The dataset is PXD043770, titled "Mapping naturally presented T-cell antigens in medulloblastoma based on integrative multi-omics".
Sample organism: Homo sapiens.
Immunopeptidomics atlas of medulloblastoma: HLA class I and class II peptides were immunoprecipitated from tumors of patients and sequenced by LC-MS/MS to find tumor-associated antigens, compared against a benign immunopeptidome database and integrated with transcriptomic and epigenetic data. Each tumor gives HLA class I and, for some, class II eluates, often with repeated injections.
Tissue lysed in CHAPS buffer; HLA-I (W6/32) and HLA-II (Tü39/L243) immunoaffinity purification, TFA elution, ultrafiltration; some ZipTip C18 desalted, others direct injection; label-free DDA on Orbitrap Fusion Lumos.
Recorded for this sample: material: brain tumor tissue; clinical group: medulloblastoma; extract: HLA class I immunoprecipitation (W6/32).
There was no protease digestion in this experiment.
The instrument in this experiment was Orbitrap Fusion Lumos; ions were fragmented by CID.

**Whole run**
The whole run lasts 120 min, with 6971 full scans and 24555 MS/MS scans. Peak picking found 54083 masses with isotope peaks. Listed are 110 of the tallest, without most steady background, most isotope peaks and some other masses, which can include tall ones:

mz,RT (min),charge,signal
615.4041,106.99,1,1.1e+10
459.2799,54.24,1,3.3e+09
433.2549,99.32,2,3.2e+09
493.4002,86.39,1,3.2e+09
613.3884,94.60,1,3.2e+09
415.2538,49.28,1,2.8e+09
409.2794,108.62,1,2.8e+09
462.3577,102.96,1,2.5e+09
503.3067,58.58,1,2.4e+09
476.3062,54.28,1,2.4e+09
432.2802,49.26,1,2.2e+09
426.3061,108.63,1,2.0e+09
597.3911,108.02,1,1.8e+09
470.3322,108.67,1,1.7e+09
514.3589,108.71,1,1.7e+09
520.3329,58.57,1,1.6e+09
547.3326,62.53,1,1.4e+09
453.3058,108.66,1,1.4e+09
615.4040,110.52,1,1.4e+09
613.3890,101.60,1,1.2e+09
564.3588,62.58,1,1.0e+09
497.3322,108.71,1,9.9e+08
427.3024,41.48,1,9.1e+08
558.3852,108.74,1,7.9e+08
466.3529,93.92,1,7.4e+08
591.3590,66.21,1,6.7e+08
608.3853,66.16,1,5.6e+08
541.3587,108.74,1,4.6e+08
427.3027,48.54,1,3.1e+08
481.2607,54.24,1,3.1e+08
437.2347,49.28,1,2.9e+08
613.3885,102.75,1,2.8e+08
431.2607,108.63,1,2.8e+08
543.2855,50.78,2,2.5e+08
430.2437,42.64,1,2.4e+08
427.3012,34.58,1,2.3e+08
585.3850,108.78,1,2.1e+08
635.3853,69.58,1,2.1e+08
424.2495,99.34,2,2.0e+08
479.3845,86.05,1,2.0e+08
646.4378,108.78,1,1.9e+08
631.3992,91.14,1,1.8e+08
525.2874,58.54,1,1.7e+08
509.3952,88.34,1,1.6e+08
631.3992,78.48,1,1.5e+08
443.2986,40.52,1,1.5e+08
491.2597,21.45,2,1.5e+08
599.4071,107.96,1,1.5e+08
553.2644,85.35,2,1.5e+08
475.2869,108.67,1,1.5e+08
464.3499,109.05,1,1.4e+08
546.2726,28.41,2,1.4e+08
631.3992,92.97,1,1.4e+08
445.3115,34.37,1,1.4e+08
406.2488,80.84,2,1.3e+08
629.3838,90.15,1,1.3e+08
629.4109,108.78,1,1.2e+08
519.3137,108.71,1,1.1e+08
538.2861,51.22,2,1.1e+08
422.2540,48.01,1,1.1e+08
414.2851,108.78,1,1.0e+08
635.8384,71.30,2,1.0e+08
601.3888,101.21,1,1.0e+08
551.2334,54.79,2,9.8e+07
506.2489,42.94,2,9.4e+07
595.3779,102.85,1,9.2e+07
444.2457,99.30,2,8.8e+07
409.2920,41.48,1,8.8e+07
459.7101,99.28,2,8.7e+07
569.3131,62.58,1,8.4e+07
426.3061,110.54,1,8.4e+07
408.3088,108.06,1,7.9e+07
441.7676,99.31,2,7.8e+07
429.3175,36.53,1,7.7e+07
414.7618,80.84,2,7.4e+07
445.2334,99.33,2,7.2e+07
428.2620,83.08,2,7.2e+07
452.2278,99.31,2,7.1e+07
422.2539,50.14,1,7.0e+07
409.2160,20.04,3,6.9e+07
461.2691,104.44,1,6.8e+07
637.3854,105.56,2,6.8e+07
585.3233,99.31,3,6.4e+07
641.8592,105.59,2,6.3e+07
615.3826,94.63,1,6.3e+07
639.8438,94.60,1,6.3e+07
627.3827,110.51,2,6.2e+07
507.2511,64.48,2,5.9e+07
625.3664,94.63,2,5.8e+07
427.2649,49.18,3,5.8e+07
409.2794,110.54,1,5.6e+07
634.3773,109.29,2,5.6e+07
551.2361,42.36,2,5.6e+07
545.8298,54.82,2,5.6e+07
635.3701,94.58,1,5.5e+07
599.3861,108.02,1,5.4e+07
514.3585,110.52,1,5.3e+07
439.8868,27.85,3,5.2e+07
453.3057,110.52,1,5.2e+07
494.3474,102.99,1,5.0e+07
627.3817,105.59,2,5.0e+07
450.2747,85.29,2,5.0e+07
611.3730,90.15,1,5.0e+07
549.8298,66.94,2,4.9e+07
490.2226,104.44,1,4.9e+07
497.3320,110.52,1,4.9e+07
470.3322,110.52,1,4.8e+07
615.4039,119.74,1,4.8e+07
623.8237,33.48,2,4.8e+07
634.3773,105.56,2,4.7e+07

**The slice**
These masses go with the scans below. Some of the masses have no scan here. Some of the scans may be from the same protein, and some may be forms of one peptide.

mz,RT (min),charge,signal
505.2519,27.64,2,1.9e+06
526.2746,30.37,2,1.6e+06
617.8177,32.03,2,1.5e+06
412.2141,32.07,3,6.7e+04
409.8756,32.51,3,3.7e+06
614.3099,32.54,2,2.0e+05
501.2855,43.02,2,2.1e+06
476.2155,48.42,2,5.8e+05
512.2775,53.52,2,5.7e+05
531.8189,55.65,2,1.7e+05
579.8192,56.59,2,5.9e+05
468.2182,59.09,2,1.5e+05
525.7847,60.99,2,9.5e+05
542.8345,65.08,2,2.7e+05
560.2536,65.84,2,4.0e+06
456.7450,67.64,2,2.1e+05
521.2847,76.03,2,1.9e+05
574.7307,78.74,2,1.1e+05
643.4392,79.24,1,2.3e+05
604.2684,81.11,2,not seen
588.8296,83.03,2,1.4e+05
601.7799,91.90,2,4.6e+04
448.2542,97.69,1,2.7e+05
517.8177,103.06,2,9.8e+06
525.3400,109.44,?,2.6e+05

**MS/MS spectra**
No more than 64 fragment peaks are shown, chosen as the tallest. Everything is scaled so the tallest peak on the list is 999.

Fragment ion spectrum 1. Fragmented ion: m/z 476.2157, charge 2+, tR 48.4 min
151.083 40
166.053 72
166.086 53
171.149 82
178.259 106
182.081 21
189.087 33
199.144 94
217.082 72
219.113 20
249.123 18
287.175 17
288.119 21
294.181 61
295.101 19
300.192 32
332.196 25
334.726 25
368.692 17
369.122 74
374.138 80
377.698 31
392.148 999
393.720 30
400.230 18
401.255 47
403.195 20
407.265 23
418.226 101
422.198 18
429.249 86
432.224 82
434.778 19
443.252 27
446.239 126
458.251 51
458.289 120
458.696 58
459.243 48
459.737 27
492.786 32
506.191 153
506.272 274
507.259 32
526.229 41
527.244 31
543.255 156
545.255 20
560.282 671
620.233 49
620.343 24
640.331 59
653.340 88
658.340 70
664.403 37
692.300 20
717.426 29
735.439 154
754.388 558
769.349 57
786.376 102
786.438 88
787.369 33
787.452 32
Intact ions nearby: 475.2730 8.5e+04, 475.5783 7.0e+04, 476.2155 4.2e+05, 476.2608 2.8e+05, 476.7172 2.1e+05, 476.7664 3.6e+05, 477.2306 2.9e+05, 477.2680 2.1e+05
Leading candidate: FALNNPEM(+15.99), secure, 99%
Interpreted peaks: 166.053 y1+, 392.148 y3+, 506.191 y4+, 620.233 y5+, 219.113 b2+, 332.196 b3+, 446.239 b4+, 560.282 b5+, 786.376 b7+, 374.138 y3-H2O+, 543.255 b5-NH3+, 769.349 b7-NH3+
Probable second peptide in the scan: SEAGTVLKF (2+, m/z 476.26): 166.086 y1+, 217.082 b2+, 288.119 b3+, 294.181 y2+, 407.265 y3+, 545.255 b6+, 658.340 b7+, 664.403 y6+, 735.439 y7+, 786.438 b8+

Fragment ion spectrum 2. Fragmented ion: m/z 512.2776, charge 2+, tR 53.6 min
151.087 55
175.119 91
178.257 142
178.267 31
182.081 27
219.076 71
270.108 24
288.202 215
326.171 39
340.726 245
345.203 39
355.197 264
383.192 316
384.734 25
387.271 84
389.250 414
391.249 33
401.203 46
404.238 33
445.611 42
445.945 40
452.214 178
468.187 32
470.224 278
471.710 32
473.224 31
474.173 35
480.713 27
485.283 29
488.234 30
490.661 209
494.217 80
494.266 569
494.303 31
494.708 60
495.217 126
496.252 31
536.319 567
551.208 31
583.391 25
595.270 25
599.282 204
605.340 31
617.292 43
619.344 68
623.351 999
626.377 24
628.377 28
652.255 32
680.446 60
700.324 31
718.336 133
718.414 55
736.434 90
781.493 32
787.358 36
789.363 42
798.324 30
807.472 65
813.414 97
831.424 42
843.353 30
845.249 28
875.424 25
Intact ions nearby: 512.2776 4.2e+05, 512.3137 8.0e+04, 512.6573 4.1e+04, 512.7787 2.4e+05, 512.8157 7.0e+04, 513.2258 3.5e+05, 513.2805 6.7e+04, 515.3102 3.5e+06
Leading candidate: ESALSFTIR, secure, 99%
Interpreted peaks: 175.119 y1+, 288.202 y2+, 389.250 y3+, 536.319 y4+, 623.351 y5+, 736.434 y6+, 807.472 y7+, 404.238 y7++, 401.203 b4+, 488.234 b5+, 605.340 y5-H2O+, 270.108 b3-H2O+, 383.192 b4-H2O+, 470.224 b5-H2O+, 617.292 b6-H2O+, 718.336 b7-H2O+, 831.424 b8-H2O+

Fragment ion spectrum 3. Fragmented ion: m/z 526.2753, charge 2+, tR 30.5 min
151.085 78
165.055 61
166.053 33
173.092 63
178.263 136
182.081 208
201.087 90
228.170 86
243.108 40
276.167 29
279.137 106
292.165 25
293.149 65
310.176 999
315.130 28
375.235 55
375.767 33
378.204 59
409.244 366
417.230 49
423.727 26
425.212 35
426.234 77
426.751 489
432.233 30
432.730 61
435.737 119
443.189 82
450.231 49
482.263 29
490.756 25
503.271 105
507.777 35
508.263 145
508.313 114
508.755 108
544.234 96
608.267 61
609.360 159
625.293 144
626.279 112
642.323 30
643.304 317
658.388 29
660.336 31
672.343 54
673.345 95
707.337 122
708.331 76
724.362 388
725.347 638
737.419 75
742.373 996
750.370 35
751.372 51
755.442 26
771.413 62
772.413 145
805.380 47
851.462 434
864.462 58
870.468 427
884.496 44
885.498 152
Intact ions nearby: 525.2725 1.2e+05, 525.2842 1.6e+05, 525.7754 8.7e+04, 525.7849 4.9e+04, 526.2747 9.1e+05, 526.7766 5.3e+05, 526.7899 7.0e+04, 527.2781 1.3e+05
Leading candidate: AENQTVVKY, secure, 99%
Interpreted peaks: 182.081 y1+, 310.176 y2+, 409.244 y3+, 508.313 y4+, 609.360 y5+, 737.419 y6+, 851.462 y7+, 426.234 y7++, 490.756 y8++, 201.087 b2+, 315.130 b3+, 443.189 b4+, 544.234 b5+, 643.304 b6+, 742.373 b7+, 870.468 b8+, 435.737 b8++, 292.165 y2-H2O+, 293.149 y2-NH3+, 417.230 y7-H2O++, 625.293 b6-H2O+, 626.279 b6-NH3+, 724.362 b7-H2O+, 725.347 b7-NH3+, 173.092 a2+, 228.170 int VK, 243.108 int NQ
Probable second peptide in the scan: NRSNTVVIM(+15.99) (2+, m/z 525.27): 166.053 y1+, 279.137 y2+, 378.204 y3+, 672.343 b6+, 771.413 b7+, 884.496 b8+

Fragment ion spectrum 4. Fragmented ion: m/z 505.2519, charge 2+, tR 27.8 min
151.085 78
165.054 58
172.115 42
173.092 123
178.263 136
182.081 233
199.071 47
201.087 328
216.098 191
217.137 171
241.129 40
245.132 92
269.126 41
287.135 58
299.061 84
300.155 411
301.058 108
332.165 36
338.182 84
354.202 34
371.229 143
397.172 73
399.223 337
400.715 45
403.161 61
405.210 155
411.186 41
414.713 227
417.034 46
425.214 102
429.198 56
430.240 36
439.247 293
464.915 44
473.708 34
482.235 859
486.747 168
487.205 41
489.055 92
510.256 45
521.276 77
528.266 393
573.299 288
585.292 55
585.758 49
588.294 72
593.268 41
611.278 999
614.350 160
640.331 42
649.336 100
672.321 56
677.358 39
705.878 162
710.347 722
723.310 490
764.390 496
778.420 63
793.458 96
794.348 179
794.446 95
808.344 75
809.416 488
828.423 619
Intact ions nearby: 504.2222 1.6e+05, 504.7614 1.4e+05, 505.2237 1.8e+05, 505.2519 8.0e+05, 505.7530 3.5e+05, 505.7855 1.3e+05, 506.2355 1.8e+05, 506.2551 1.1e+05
Leading candidate: AEVVEGSRY, secure, 99%
Interpreted peaks: 182.081 y1+, 338.182 y2+, 425.214 y3+, 482.235 y4+, 611.278 y5+, 710.347 y6+, 809.416 y7+, 405.210 y7++, 201.087 b2+, 300.155 b3+, 399.223 b4+, 528.266 b5+, 585.292 b6+, 672.321 b7+, 828.423 b8+, 414.713 b8++, 593.268 y5-H2O+, 510.256 b5-H2O+, 173.092 a2+, 371.229 a4+

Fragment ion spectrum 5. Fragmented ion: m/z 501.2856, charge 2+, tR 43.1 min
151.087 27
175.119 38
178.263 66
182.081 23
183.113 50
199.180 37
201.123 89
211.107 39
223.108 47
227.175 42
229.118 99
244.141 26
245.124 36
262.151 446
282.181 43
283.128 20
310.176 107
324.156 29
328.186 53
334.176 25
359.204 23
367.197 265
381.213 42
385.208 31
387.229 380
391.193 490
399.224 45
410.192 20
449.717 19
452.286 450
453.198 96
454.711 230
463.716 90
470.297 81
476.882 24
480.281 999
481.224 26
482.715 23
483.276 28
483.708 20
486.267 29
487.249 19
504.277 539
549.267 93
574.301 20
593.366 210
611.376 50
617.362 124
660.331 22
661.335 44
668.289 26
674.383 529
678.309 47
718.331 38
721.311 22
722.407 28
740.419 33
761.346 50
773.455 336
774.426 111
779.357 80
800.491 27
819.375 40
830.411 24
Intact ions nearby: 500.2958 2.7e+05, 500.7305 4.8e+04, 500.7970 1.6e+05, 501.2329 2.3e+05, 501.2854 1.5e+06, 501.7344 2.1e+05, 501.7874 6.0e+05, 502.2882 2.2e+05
Leading candidate: EVVGIIESR, secure, 99%
Interpreted peaks: 175.119 y1+, 262.151 y2+, 391.193 y3+, 504.277 y4+, 617.362 y5+, 674.383 y6+, 773.455 y7+, 387.229 y7++, 229.118 b2+, 328.186 b3+, 385.208 b4+, 611.376 b6+, 740.419 b7+, 244.141 y2-H2O+, 245.124 y2-NH3+, 486.267 y4-H2O+, 487.249 y4-NH3+, 211.107 b2-H2O+, 310.176 b3-H2O+, 367.197 b4-H2O+, 480.281 b5-H2O+, 593.366 b6-H2O+, 722.407 b7-H2O+, 201.123 a2+, 199.180 int II-CO, 227.175 int II

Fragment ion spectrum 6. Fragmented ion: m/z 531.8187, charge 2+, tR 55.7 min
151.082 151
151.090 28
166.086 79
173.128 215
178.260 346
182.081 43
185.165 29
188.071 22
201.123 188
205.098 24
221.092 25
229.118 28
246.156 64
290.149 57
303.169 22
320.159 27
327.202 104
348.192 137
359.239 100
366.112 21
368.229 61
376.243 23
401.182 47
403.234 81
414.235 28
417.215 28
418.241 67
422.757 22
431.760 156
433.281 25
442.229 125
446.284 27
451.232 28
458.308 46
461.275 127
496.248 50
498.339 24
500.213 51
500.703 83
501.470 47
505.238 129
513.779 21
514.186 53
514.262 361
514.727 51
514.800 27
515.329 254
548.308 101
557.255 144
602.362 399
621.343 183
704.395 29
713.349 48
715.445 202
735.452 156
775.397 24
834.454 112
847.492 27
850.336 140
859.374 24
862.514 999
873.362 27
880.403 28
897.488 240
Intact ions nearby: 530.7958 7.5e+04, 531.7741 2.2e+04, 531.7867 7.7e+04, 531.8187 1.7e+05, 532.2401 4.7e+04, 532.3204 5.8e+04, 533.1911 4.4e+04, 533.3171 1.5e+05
Leading candidate: TVFISGVIAR, secure, 99%
Interpreted peaks: 246.156 y2+, 359.239 y3+, 458.308 y4+, 515.329 y5+, 602.362 y6+, 715.445 y7+, 862.514 y8+, 431.760 y8++, 201.123 b2+, 348.192 b3+, 461.275 b4+, 548.308 b5+, 704.395 b7+, 422.757 y8-H2O++, 173.128 a2+, 433.281 a4+

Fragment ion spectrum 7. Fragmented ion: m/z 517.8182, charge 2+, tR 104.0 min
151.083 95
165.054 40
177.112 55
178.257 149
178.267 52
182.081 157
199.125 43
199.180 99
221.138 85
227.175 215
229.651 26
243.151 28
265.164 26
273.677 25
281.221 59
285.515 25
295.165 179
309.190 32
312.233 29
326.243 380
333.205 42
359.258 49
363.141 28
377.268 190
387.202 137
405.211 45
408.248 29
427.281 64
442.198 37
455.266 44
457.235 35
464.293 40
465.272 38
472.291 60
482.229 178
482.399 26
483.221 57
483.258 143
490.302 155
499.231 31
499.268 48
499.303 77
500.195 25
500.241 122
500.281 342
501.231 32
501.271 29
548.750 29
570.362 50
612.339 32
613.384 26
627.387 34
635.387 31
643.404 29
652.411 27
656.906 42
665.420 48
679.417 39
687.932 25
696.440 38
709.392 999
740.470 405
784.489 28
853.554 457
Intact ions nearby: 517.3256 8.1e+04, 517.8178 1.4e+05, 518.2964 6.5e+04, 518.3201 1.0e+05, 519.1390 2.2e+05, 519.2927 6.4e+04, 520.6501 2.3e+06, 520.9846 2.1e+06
Leading candidate: LIVPFGLLY, favoured, 75%; IIVPFGLLY, outside chance, 25%
Interpreted peaks under the best match: 182.081 y1+, 295.165 y2+, 408.248 y3+, 465.272 y4+, 612.339 y5+, 709.392 y6+, 227.175 b2+, 326.243 b3+, 570.362 b5+, 627.387 b6+, 740.470 b7+, 853.554 b8+, 199.180 a2+

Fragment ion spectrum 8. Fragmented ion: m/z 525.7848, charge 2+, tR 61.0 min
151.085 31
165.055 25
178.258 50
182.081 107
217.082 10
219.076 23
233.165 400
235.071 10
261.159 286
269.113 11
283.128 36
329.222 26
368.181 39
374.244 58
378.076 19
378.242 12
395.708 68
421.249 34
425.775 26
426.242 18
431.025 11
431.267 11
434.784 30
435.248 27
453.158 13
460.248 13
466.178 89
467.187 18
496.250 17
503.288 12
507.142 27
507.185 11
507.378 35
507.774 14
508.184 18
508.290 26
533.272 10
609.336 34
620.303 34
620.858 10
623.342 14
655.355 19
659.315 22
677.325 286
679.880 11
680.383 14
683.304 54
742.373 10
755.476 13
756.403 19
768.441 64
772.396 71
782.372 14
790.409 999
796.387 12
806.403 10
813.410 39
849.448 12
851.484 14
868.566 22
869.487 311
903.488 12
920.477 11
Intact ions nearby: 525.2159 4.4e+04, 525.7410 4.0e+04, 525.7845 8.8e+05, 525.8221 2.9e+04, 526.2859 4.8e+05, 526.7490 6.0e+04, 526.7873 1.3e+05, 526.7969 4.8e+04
Leading candidate: FILGSHLTY, secure, 99%
Interpreted peaks: 182.081 y1+, 283.128 y2+, 533.272 y4+, 620.303 y5+, 677.325 y6+, 790.409 y7+, 395.708 y7++, 903.488 y8+, 261.159 b2+, 374.244 b3+, 431.267 b4+, 655.355 b6+, 768.441 b7+, 869.487 b8+, 435.248 b8++, 659.315 y6-H2O+, 772.396 y7-H2O+, 851.484 b8-H2O+, 426.242 b8-H2O++, 233.165 a2+

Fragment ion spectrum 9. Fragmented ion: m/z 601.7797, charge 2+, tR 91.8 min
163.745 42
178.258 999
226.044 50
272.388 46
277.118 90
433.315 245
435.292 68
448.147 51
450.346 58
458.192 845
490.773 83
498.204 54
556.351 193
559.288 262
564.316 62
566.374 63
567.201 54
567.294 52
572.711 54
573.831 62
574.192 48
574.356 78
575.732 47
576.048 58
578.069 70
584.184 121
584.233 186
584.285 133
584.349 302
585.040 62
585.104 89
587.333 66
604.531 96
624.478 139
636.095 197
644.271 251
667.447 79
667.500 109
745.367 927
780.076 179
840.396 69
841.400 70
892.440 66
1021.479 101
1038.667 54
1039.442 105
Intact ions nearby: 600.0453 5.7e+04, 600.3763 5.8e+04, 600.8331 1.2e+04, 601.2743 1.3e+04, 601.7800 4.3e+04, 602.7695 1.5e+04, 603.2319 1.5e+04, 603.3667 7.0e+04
Leading candidate: NTFPVWFEY, secure, 99%
Interpreted peaks: 458.192 y3+, 644.271 y4+, 840.396 y6+, 559.288 b5+, 745.367 b6+, 892.440 b7+, 1021.479 b8+, 841.400 y6+ isotope

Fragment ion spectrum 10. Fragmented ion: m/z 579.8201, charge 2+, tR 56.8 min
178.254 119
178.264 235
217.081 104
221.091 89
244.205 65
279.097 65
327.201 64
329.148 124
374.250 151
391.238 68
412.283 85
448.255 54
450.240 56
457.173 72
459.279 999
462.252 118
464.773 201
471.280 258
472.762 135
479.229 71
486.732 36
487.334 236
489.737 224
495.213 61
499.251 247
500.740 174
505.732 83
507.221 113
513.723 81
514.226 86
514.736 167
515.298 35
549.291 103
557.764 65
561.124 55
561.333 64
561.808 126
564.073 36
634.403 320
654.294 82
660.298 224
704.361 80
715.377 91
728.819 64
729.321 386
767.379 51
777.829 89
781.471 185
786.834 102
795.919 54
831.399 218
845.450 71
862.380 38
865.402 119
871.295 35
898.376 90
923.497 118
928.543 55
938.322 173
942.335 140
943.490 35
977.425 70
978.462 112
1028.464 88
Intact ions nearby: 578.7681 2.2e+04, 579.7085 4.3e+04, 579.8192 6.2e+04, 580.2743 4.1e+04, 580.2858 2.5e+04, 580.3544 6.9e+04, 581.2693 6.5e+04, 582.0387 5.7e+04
Leading candidate: unknown

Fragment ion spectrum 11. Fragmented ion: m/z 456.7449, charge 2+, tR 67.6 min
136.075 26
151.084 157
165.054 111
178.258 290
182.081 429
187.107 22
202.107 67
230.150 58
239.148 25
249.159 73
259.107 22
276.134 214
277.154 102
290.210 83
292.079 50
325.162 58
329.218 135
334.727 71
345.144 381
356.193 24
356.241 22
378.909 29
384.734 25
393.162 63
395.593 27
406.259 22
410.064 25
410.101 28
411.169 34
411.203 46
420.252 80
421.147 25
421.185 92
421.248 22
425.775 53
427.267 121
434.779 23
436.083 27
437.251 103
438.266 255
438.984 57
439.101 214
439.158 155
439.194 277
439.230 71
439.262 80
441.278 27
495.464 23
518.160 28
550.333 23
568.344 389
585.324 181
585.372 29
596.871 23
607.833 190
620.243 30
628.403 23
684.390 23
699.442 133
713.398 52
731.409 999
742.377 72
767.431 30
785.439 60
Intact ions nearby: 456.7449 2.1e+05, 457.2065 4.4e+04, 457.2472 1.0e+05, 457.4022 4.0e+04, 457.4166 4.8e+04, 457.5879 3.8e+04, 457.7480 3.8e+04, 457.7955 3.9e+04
Leading candidate: AVGGGLLYY, probable, 90%
Interpreted peaks: 182.081 y1+, 345.144 y2+, 742.377 y7+, 568.344 b7+, 731.409 b8+, 437.251 b6-H2O+, 550.333 b7-H2O+, 713.398 b8-H2O+, 136.075 imm(Y)

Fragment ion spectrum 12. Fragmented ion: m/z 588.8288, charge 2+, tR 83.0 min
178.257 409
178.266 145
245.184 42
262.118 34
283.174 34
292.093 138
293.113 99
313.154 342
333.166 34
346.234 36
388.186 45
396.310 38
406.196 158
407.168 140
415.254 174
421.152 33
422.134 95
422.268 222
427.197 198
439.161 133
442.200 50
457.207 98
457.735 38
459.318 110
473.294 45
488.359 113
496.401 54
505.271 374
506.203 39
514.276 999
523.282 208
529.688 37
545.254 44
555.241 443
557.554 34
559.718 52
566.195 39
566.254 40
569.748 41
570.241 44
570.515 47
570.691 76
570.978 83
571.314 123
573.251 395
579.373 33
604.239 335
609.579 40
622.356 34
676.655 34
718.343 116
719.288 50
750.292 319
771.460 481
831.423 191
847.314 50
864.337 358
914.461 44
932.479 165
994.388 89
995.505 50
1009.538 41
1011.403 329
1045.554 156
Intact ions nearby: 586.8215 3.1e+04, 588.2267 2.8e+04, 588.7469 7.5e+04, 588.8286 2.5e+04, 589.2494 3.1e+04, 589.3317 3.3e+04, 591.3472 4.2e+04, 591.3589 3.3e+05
Leading candidate: EYLPSQITIL, secure, 99%
Interpreted peaks: 245.184 y2+, 346.234 y3+, 459.318 y4+, 771.460 y7+, 293.113 b2+, 406.196 b3+, 718.343 b6+, 831.423 b7+, 932.479 b8+, 1045.554 b9+, 388.186 b3-H2O+, 914.461 b8-H2O+

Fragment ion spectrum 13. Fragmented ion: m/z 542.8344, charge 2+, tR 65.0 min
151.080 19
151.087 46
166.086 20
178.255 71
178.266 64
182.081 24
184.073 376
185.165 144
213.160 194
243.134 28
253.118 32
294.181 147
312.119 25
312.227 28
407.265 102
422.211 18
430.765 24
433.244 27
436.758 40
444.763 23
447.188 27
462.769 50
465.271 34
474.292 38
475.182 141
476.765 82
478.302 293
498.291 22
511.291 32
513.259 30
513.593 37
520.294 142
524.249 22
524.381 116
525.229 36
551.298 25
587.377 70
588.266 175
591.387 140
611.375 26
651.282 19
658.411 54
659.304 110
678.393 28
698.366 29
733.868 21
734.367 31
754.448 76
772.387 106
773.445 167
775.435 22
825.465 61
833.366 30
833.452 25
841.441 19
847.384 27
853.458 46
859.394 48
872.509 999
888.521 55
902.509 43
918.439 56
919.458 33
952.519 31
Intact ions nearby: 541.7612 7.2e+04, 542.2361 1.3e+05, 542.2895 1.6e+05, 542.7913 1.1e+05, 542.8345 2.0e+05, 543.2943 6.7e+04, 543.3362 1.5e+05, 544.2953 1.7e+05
Leading candidate: IVVDAIDVLK, secure, 99%
Interpreted peaks: 474.292 y4+, 587.377 y5+, 658.411 y6+, 773.445 y7+, 872.509 y8+, 436.758 y8++, 213.160 b2+, 312.227 b3+, 498.291 b5+, 611.375 b6+, 825.465 b8+, 185.165 a2+

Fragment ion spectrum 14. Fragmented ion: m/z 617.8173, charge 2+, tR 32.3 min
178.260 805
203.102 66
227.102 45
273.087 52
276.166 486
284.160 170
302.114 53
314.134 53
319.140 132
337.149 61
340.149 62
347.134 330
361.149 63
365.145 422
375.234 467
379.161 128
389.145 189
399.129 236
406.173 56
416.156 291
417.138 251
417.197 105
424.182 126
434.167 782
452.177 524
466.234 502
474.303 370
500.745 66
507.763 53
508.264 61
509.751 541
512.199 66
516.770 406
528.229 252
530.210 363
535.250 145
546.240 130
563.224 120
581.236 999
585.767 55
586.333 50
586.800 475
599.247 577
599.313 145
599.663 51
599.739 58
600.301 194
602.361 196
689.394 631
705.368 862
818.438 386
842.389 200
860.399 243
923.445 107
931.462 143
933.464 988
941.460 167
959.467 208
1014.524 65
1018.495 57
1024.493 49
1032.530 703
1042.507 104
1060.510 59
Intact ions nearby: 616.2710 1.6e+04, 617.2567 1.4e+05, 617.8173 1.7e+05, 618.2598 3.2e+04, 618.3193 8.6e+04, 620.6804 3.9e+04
Leading candidate: TTVDESQVVTR, secure, 99%
Interpreted peaks: 276.166 y2+, 375.234 y3+, 474.303 y4+, 602.361 y5+, 689.394 y6+, 818.438 y7+, 933.464 y8+, 1032.530 y9+, 516.770 y9++, 203.102 b2+, 417.197 b4+, 546.240 b5+, 860.399 b8+, 959.467 b9+, 1060.510 b10+, 1014.524 y9-H2O+, 507.763 y9-H2O++, 284.160 b3-H2O+, 528.229 b5-H2O+, 842.389 b8-H2O+, 941.460 b9-H2O+, 1042.507 b10-H2O+, 508.264 y9-H2O++ isotope

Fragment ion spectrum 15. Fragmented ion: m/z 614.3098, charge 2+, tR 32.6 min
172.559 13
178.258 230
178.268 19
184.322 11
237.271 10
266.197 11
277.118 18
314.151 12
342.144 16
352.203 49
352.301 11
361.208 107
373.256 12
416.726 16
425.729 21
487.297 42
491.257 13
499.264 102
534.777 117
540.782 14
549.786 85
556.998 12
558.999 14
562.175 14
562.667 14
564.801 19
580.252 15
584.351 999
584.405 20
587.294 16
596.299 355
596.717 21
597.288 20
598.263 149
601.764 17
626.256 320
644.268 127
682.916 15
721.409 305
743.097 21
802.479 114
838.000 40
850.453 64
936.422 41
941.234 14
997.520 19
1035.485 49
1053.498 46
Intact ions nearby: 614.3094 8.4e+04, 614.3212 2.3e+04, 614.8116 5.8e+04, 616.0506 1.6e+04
Leading candidate: ETFEHPNVVR, secure, 99%
Interpreted peaks: 373.256 y3+, 487.297 y4+, 584.351 y5+, 721.409 y6+, 361.208 y6++, 850.453 y7+, 425.729 y7++, 997.520 y8+, 499.264 y8++, 549.786 y9++, 644.268 b5+, 1053.498 b9+, 416.726 y7-H2O++, 540.782 y9-H2O++, 626.256 b5-H2O+, 936.422 b8-H2O+, 1035.485 b9-H2O+, 277.118 int FE

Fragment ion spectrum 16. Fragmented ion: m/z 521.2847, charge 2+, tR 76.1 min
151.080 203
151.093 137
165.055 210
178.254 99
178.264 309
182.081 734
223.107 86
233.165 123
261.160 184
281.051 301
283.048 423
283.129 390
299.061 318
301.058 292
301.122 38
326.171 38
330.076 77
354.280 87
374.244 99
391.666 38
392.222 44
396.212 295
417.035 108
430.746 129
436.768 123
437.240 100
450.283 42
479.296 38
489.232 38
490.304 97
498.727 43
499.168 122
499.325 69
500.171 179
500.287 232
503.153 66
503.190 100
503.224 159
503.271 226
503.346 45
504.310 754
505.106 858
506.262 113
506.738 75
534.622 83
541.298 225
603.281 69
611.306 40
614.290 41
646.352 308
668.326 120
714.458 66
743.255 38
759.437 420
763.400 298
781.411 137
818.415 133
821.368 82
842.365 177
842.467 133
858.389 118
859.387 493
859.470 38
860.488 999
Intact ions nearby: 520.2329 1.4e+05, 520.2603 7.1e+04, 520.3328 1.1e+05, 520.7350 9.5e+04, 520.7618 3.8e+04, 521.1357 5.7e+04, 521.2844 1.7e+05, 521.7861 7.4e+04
Leading candidate: FILGSQLTY, secure, 99%
Interpreted peaks: 182.081 y1+, 283.129 y2+, 396.212 y3+, 611.306 y5+, 668.326 y6+, 781.411 y7+, 261.160 b2+, 374.244 b3+, 646.352 b6+, 759.437 b7+, 860.488 b8+, 506.262 y4-H2O+, 763.400 y7-H2O+, 500.287 b5-H2O+, 233.165 a2+

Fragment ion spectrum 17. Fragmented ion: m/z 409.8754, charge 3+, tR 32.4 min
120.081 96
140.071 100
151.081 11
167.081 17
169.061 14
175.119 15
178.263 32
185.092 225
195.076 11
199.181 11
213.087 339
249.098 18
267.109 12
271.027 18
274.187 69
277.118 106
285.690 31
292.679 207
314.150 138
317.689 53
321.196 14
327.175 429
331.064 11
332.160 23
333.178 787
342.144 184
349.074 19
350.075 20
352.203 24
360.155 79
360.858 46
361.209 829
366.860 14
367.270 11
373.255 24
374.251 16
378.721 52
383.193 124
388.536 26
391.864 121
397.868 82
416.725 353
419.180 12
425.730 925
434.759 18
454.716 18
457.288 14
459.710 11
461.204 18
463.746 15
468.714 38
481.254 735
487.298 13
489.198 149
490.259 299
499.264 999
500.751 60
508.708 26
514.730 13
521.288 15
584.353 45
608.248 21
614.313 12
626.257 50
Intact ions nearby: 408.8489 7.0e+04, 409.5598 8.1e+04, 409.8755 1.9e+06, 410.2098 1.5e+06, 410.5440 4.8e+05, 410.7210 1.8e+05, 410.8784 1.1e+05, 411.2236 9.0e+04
Same neutral mass as scan 15, at another charge and at about the same time. The peaks in common include that scan's y3+, y4+, y5+, y6++, y7++ and y8++.
Leading candidate: ETFEHPNVVR, secure, 99%
Interpreted peaks: 175.119 y1+, 274.187 y2+, 373.255 y3+, 487.298 y4+, 584.353 y5+, 292.679 y5++, 361.209 y6++, 425.730 y7++, 499.264 y8++, 333.178 y8+++, 366.860 y9+++, 416.725 y7-H2O++, 490.259 y8-H2O++, 213.087 b2-H2O+, 360.155 b3-H2O+, 489.198 b4-H2O+, 626.257 b5-H2O+, 419.180 b7-H2O++, 468.714 b8-H2O++, 614.313 precursor++, 249.098 int EH-H2O, 267.109 int EH, 277.118 int FE, 120.081 imm(F)

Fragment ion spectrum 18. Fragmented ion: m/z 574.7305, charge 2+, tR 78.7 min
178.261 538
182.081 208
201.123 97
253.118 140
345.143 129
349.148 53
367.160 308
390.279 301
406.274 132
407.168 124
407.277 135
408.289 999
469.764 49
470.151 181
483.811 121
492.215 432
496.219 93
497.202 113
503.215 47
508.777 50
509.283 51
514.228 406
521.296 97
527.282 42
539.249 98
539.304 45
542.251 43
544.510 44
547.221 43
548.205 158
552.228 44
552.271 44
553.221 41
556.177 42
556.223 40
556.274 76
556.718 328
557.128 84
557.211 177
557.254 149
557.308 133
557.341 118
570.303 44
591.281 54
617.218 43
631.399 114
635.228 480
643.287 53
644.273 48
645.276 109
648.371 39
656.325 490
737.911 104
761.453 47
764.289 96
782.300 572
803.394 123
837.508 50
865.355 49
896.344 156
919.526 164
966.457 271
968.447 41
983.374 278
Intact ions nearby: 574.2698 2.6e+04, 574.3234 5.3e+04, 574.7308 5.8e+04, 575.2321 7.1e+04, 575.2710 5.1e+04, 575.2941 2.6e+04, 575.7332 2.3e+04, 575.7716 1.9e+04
Leading candidate: EENDFFNSF, secure, 99%
Interpreted peaks: 253.118 y2+, 367.160 y3+, 514.228 y4+, 635.228 b5+, 782.300 b6+, 896.344 b7+, 983.374 b8+, 349.148 y3-H2O+, 496.219 y4-H2O+, 497.202 y4-NH3+, 643.287 y5-H2O+, 644.273 y5-NH3+, 470.151 b4-H2O+, 617.218 b5-H2O+, 764.289 b6-H2O+, 345.143 a3+

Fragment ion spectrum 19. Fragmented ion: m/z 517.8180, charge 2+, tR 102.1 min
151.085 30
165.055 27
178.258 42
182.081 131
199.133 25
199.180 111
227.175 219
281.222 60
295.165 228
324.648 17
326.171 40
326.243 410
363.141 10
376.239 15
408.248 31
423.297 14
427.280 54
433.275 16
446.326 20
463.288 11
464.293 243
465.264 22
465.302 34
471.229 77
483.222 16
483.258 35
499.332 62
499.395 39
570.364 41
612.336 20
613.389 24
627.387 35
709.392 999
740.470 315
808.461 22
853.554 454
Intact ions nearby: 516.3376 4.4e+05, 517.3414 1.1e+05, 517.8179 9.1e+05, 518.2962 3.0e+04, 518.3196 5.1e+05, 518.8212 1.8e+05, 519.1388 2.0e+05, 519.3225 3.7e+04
Leading candidate: LIVPFGLLY, favoured, 75%; IIVPFGLLY, outside chance, 25%
Interpreted peaks under the best match: 182.081 y1+, 295.165 y2+, 408.248 y3+, 612.336 y5+, 709.392 y6+, 808.461 y7+, 227.175 b2+, 326.243 b3+, 423.297 b4+, 570.364 b5+, 627.387 b6+, 740.470 b7+, 853.554 b8+, 199.180 a2+

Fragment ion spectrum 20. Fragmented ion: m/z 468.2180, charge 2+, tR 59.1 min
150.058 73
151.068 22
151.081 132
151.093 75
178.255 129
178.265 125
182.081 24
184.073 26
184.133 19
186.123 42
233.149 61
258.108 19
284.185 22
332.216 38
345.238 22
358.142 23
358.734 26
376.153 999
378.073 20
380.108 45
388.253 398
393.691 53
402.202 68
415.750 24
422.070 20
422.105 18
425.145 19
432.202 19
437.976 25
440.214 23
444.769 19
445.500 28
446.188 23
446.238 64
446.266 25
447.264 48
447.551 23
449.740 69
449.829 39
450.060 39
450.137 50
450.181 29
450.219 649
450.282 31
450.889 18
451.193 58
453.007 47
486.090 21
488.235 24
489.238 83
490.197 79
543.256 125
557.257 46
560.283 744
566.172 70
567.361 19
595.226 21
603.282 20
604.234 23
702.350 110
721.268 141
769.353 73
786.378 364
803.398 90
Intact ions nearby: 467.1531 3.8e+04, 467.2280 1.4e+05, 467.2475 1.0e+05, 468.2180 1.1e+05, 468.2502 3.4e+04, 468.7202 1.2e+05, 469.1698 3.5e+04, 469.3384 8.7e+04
Against scan 1, this peptide measures about 16.00 Da lighter. Recurring here: scan 1's b4+, b5+ and b7+. Shifted by that mass: scan 1's y1+ to 150.058, y3+ to 376.153, y4+ to 490.197, y5+ to 604.234.
Leading candidate: FALNNPEM, probable, 95%
Interpreted peaks: 150.058 y1+, 376.153 y3+, 490.197 y4+, 604.234 y5+, 446.238 b4+, 560.283 b5+, 786.378 b7+, 358.142 y3-H2O+, 543.256 b5-NH3+, 769.353 b7-NH3+

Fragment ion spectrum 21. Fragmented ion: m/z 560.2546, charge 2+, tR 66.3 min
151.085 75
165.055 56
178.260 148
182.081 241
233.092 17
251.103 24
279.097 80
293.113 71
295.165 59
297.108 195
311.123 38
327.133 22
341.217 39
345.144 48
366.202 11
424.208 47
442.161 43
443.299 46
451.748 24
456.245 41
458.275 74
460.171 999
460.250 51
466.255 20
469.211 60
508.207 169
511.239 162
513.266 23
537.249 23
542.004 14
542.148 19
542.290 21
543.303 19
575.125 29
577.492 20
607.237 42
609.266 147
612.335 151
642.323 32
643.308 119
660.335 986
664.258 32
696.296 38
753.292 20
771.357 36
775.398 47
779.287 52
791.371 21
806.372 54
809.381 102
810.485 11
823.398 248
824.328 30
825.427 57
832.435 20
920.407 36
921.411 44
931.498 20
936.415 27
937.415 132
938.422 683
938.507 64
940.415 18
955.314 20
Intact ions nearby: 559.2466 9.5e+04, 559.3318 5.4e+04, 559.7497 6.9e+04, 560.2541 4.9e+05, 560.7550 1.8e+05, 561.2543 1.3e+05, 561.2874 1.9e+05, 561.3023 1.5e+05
Leading candidate: IINDGFYDY, secure, 99%
Interpreted peaks: 182.081 y1+, 297.108 y2+, 460.171 y3+, 607.237 y4+, 664.258 y5+, 779.287 y6+, 341.217 b3+, 456.245 b4+, 513.266 b5+, 660.335 b6+, 823.398 b7+, 938.422 b8+, 279.097 y2-H2O+, 442.161 y3-H2O+, 642.323 b6-H2O+, 643.308 b6-NH3+, 806.372 b7-NH3+, 920.407 b8-H2O+
Probable second peptide in the scan: FSNPYSIEY (2+, m/z 560.25): 311.123 y2+, 424.208 y3+, 511.239 y4+, 609.266 b5+, 696.296 b6+, 771.357 y6+, 809.381 b7+

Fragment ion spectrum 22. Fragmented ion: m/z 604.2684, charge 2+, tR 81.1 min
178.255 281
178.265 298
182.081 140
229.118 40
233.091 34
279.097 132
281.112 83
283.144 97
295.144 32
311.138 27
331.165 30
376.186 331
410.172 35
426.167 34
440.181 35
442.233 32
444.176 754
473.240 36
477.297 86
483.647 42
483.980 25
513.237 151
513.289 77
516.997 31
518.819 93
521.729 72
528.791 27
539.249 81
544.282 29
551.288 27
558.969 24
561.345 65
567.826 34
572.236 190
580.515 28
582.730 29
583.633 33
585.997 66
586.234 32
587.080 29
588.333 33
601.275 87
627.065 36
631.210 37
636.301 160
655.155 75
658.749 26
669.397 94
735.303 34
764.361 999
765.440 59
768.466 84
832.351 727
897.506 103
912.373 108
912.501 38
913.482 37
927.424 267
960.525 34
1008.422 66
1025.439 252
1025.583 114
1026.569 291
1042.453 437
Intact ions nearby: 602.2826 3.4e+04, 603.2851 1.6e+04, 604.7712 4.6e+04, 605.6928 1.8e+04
Leading candidate: VEFPYQYDF, secure, 99%
Interpreted peaks: 281.112 y2+, 444.176 y3+, 572.236 y4+, 735.303 y5+, 832.351 y6+, 229.118 b2+, 376.186 b3+, 473.240 b4+, 636.301 b5+, 764.361 b6+, 927.424 b7+, 1042.453 b8+, 426.167 y3-H2O+, 279.097 int YD
Probable second peptide in the scan: FYEVFKVLY (2+, m/z 604.32): 182.081 y1+, 311.138 b2+, 440.181 b3+, 539.249 b4+, 669.397 y5+, 768.466 y6+, 897.506 y7+, 913.482 b7+, 1026.569 b8+

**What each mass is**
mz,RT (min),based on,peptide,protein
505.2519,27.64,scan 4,AEVVEGSRY,PJA2
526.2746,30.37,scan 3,AENQTVVKY,NUP160
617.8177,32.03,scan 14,TTVDESQVVTR,USP19
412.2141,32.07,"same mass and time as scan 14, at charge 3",TTVDESQVVTR,USP19
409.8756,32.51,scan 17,ETFEHPNVVR,CDK6
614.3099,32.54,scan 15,ETFEHPNVVR,CDK6
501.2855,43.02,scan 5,EVVGIIESR,NUP160
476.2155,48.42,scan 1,FALNNPEM(+15.99),NDRG1
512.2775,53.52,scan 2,ESALSFTIR,PNPLA2
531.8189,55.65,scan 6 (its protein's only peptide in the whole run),TVFISGVIAR,DAP (rests on one peptide)
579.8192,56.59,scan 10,unknown,-
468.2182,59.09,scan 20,FALNNPEM,NDRG1
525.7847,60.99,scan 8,FILGSHLTY,ZNF571
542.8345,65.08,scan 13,IVVDAIDVLK,PRKDC
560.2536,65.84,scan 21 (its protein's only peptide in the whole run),IINDGFYDY,ARMC3 (rests on one peptide)
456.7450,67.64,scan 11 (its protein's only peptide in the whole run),AVGGGLLYY,JKAMP (rests on one peptide)
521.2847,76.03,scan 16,FILGSQLTY,ZNF571
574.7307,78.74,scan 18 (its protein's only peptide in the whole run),EENDFFNSF,PHF3 (rests on one peptide)
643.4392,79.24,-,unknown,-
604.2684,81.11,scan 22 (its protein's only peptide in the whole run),VEFPYQYDF,BLTP2 (rests on one peptide)
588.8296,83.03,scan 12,EYLPSQITIL,ZNFX1
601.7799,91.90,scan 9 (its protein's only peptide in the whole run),NTFPVWFEY,BTBD3 (rests on one peptide)
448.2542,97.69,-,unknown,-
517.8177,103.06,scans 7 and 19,LIVPFGLLY (I or L uncertain),ADD1 (or a close relative)
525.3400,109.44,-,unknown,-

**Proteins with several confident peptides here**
- Scans 3 and 5: 2 peptides of Nuclear pore complex protein Nup160 (NUP160, Q12769). These scans cover residues 413-421 and 1061-1069 of its 1436 residues.
- Scans 8 and 16: 2 peptides of Zinc finger protein 571 (ZNF571, Q7Z3V5). These scans cover residues 288-296 and 316-324 of its 609 residues.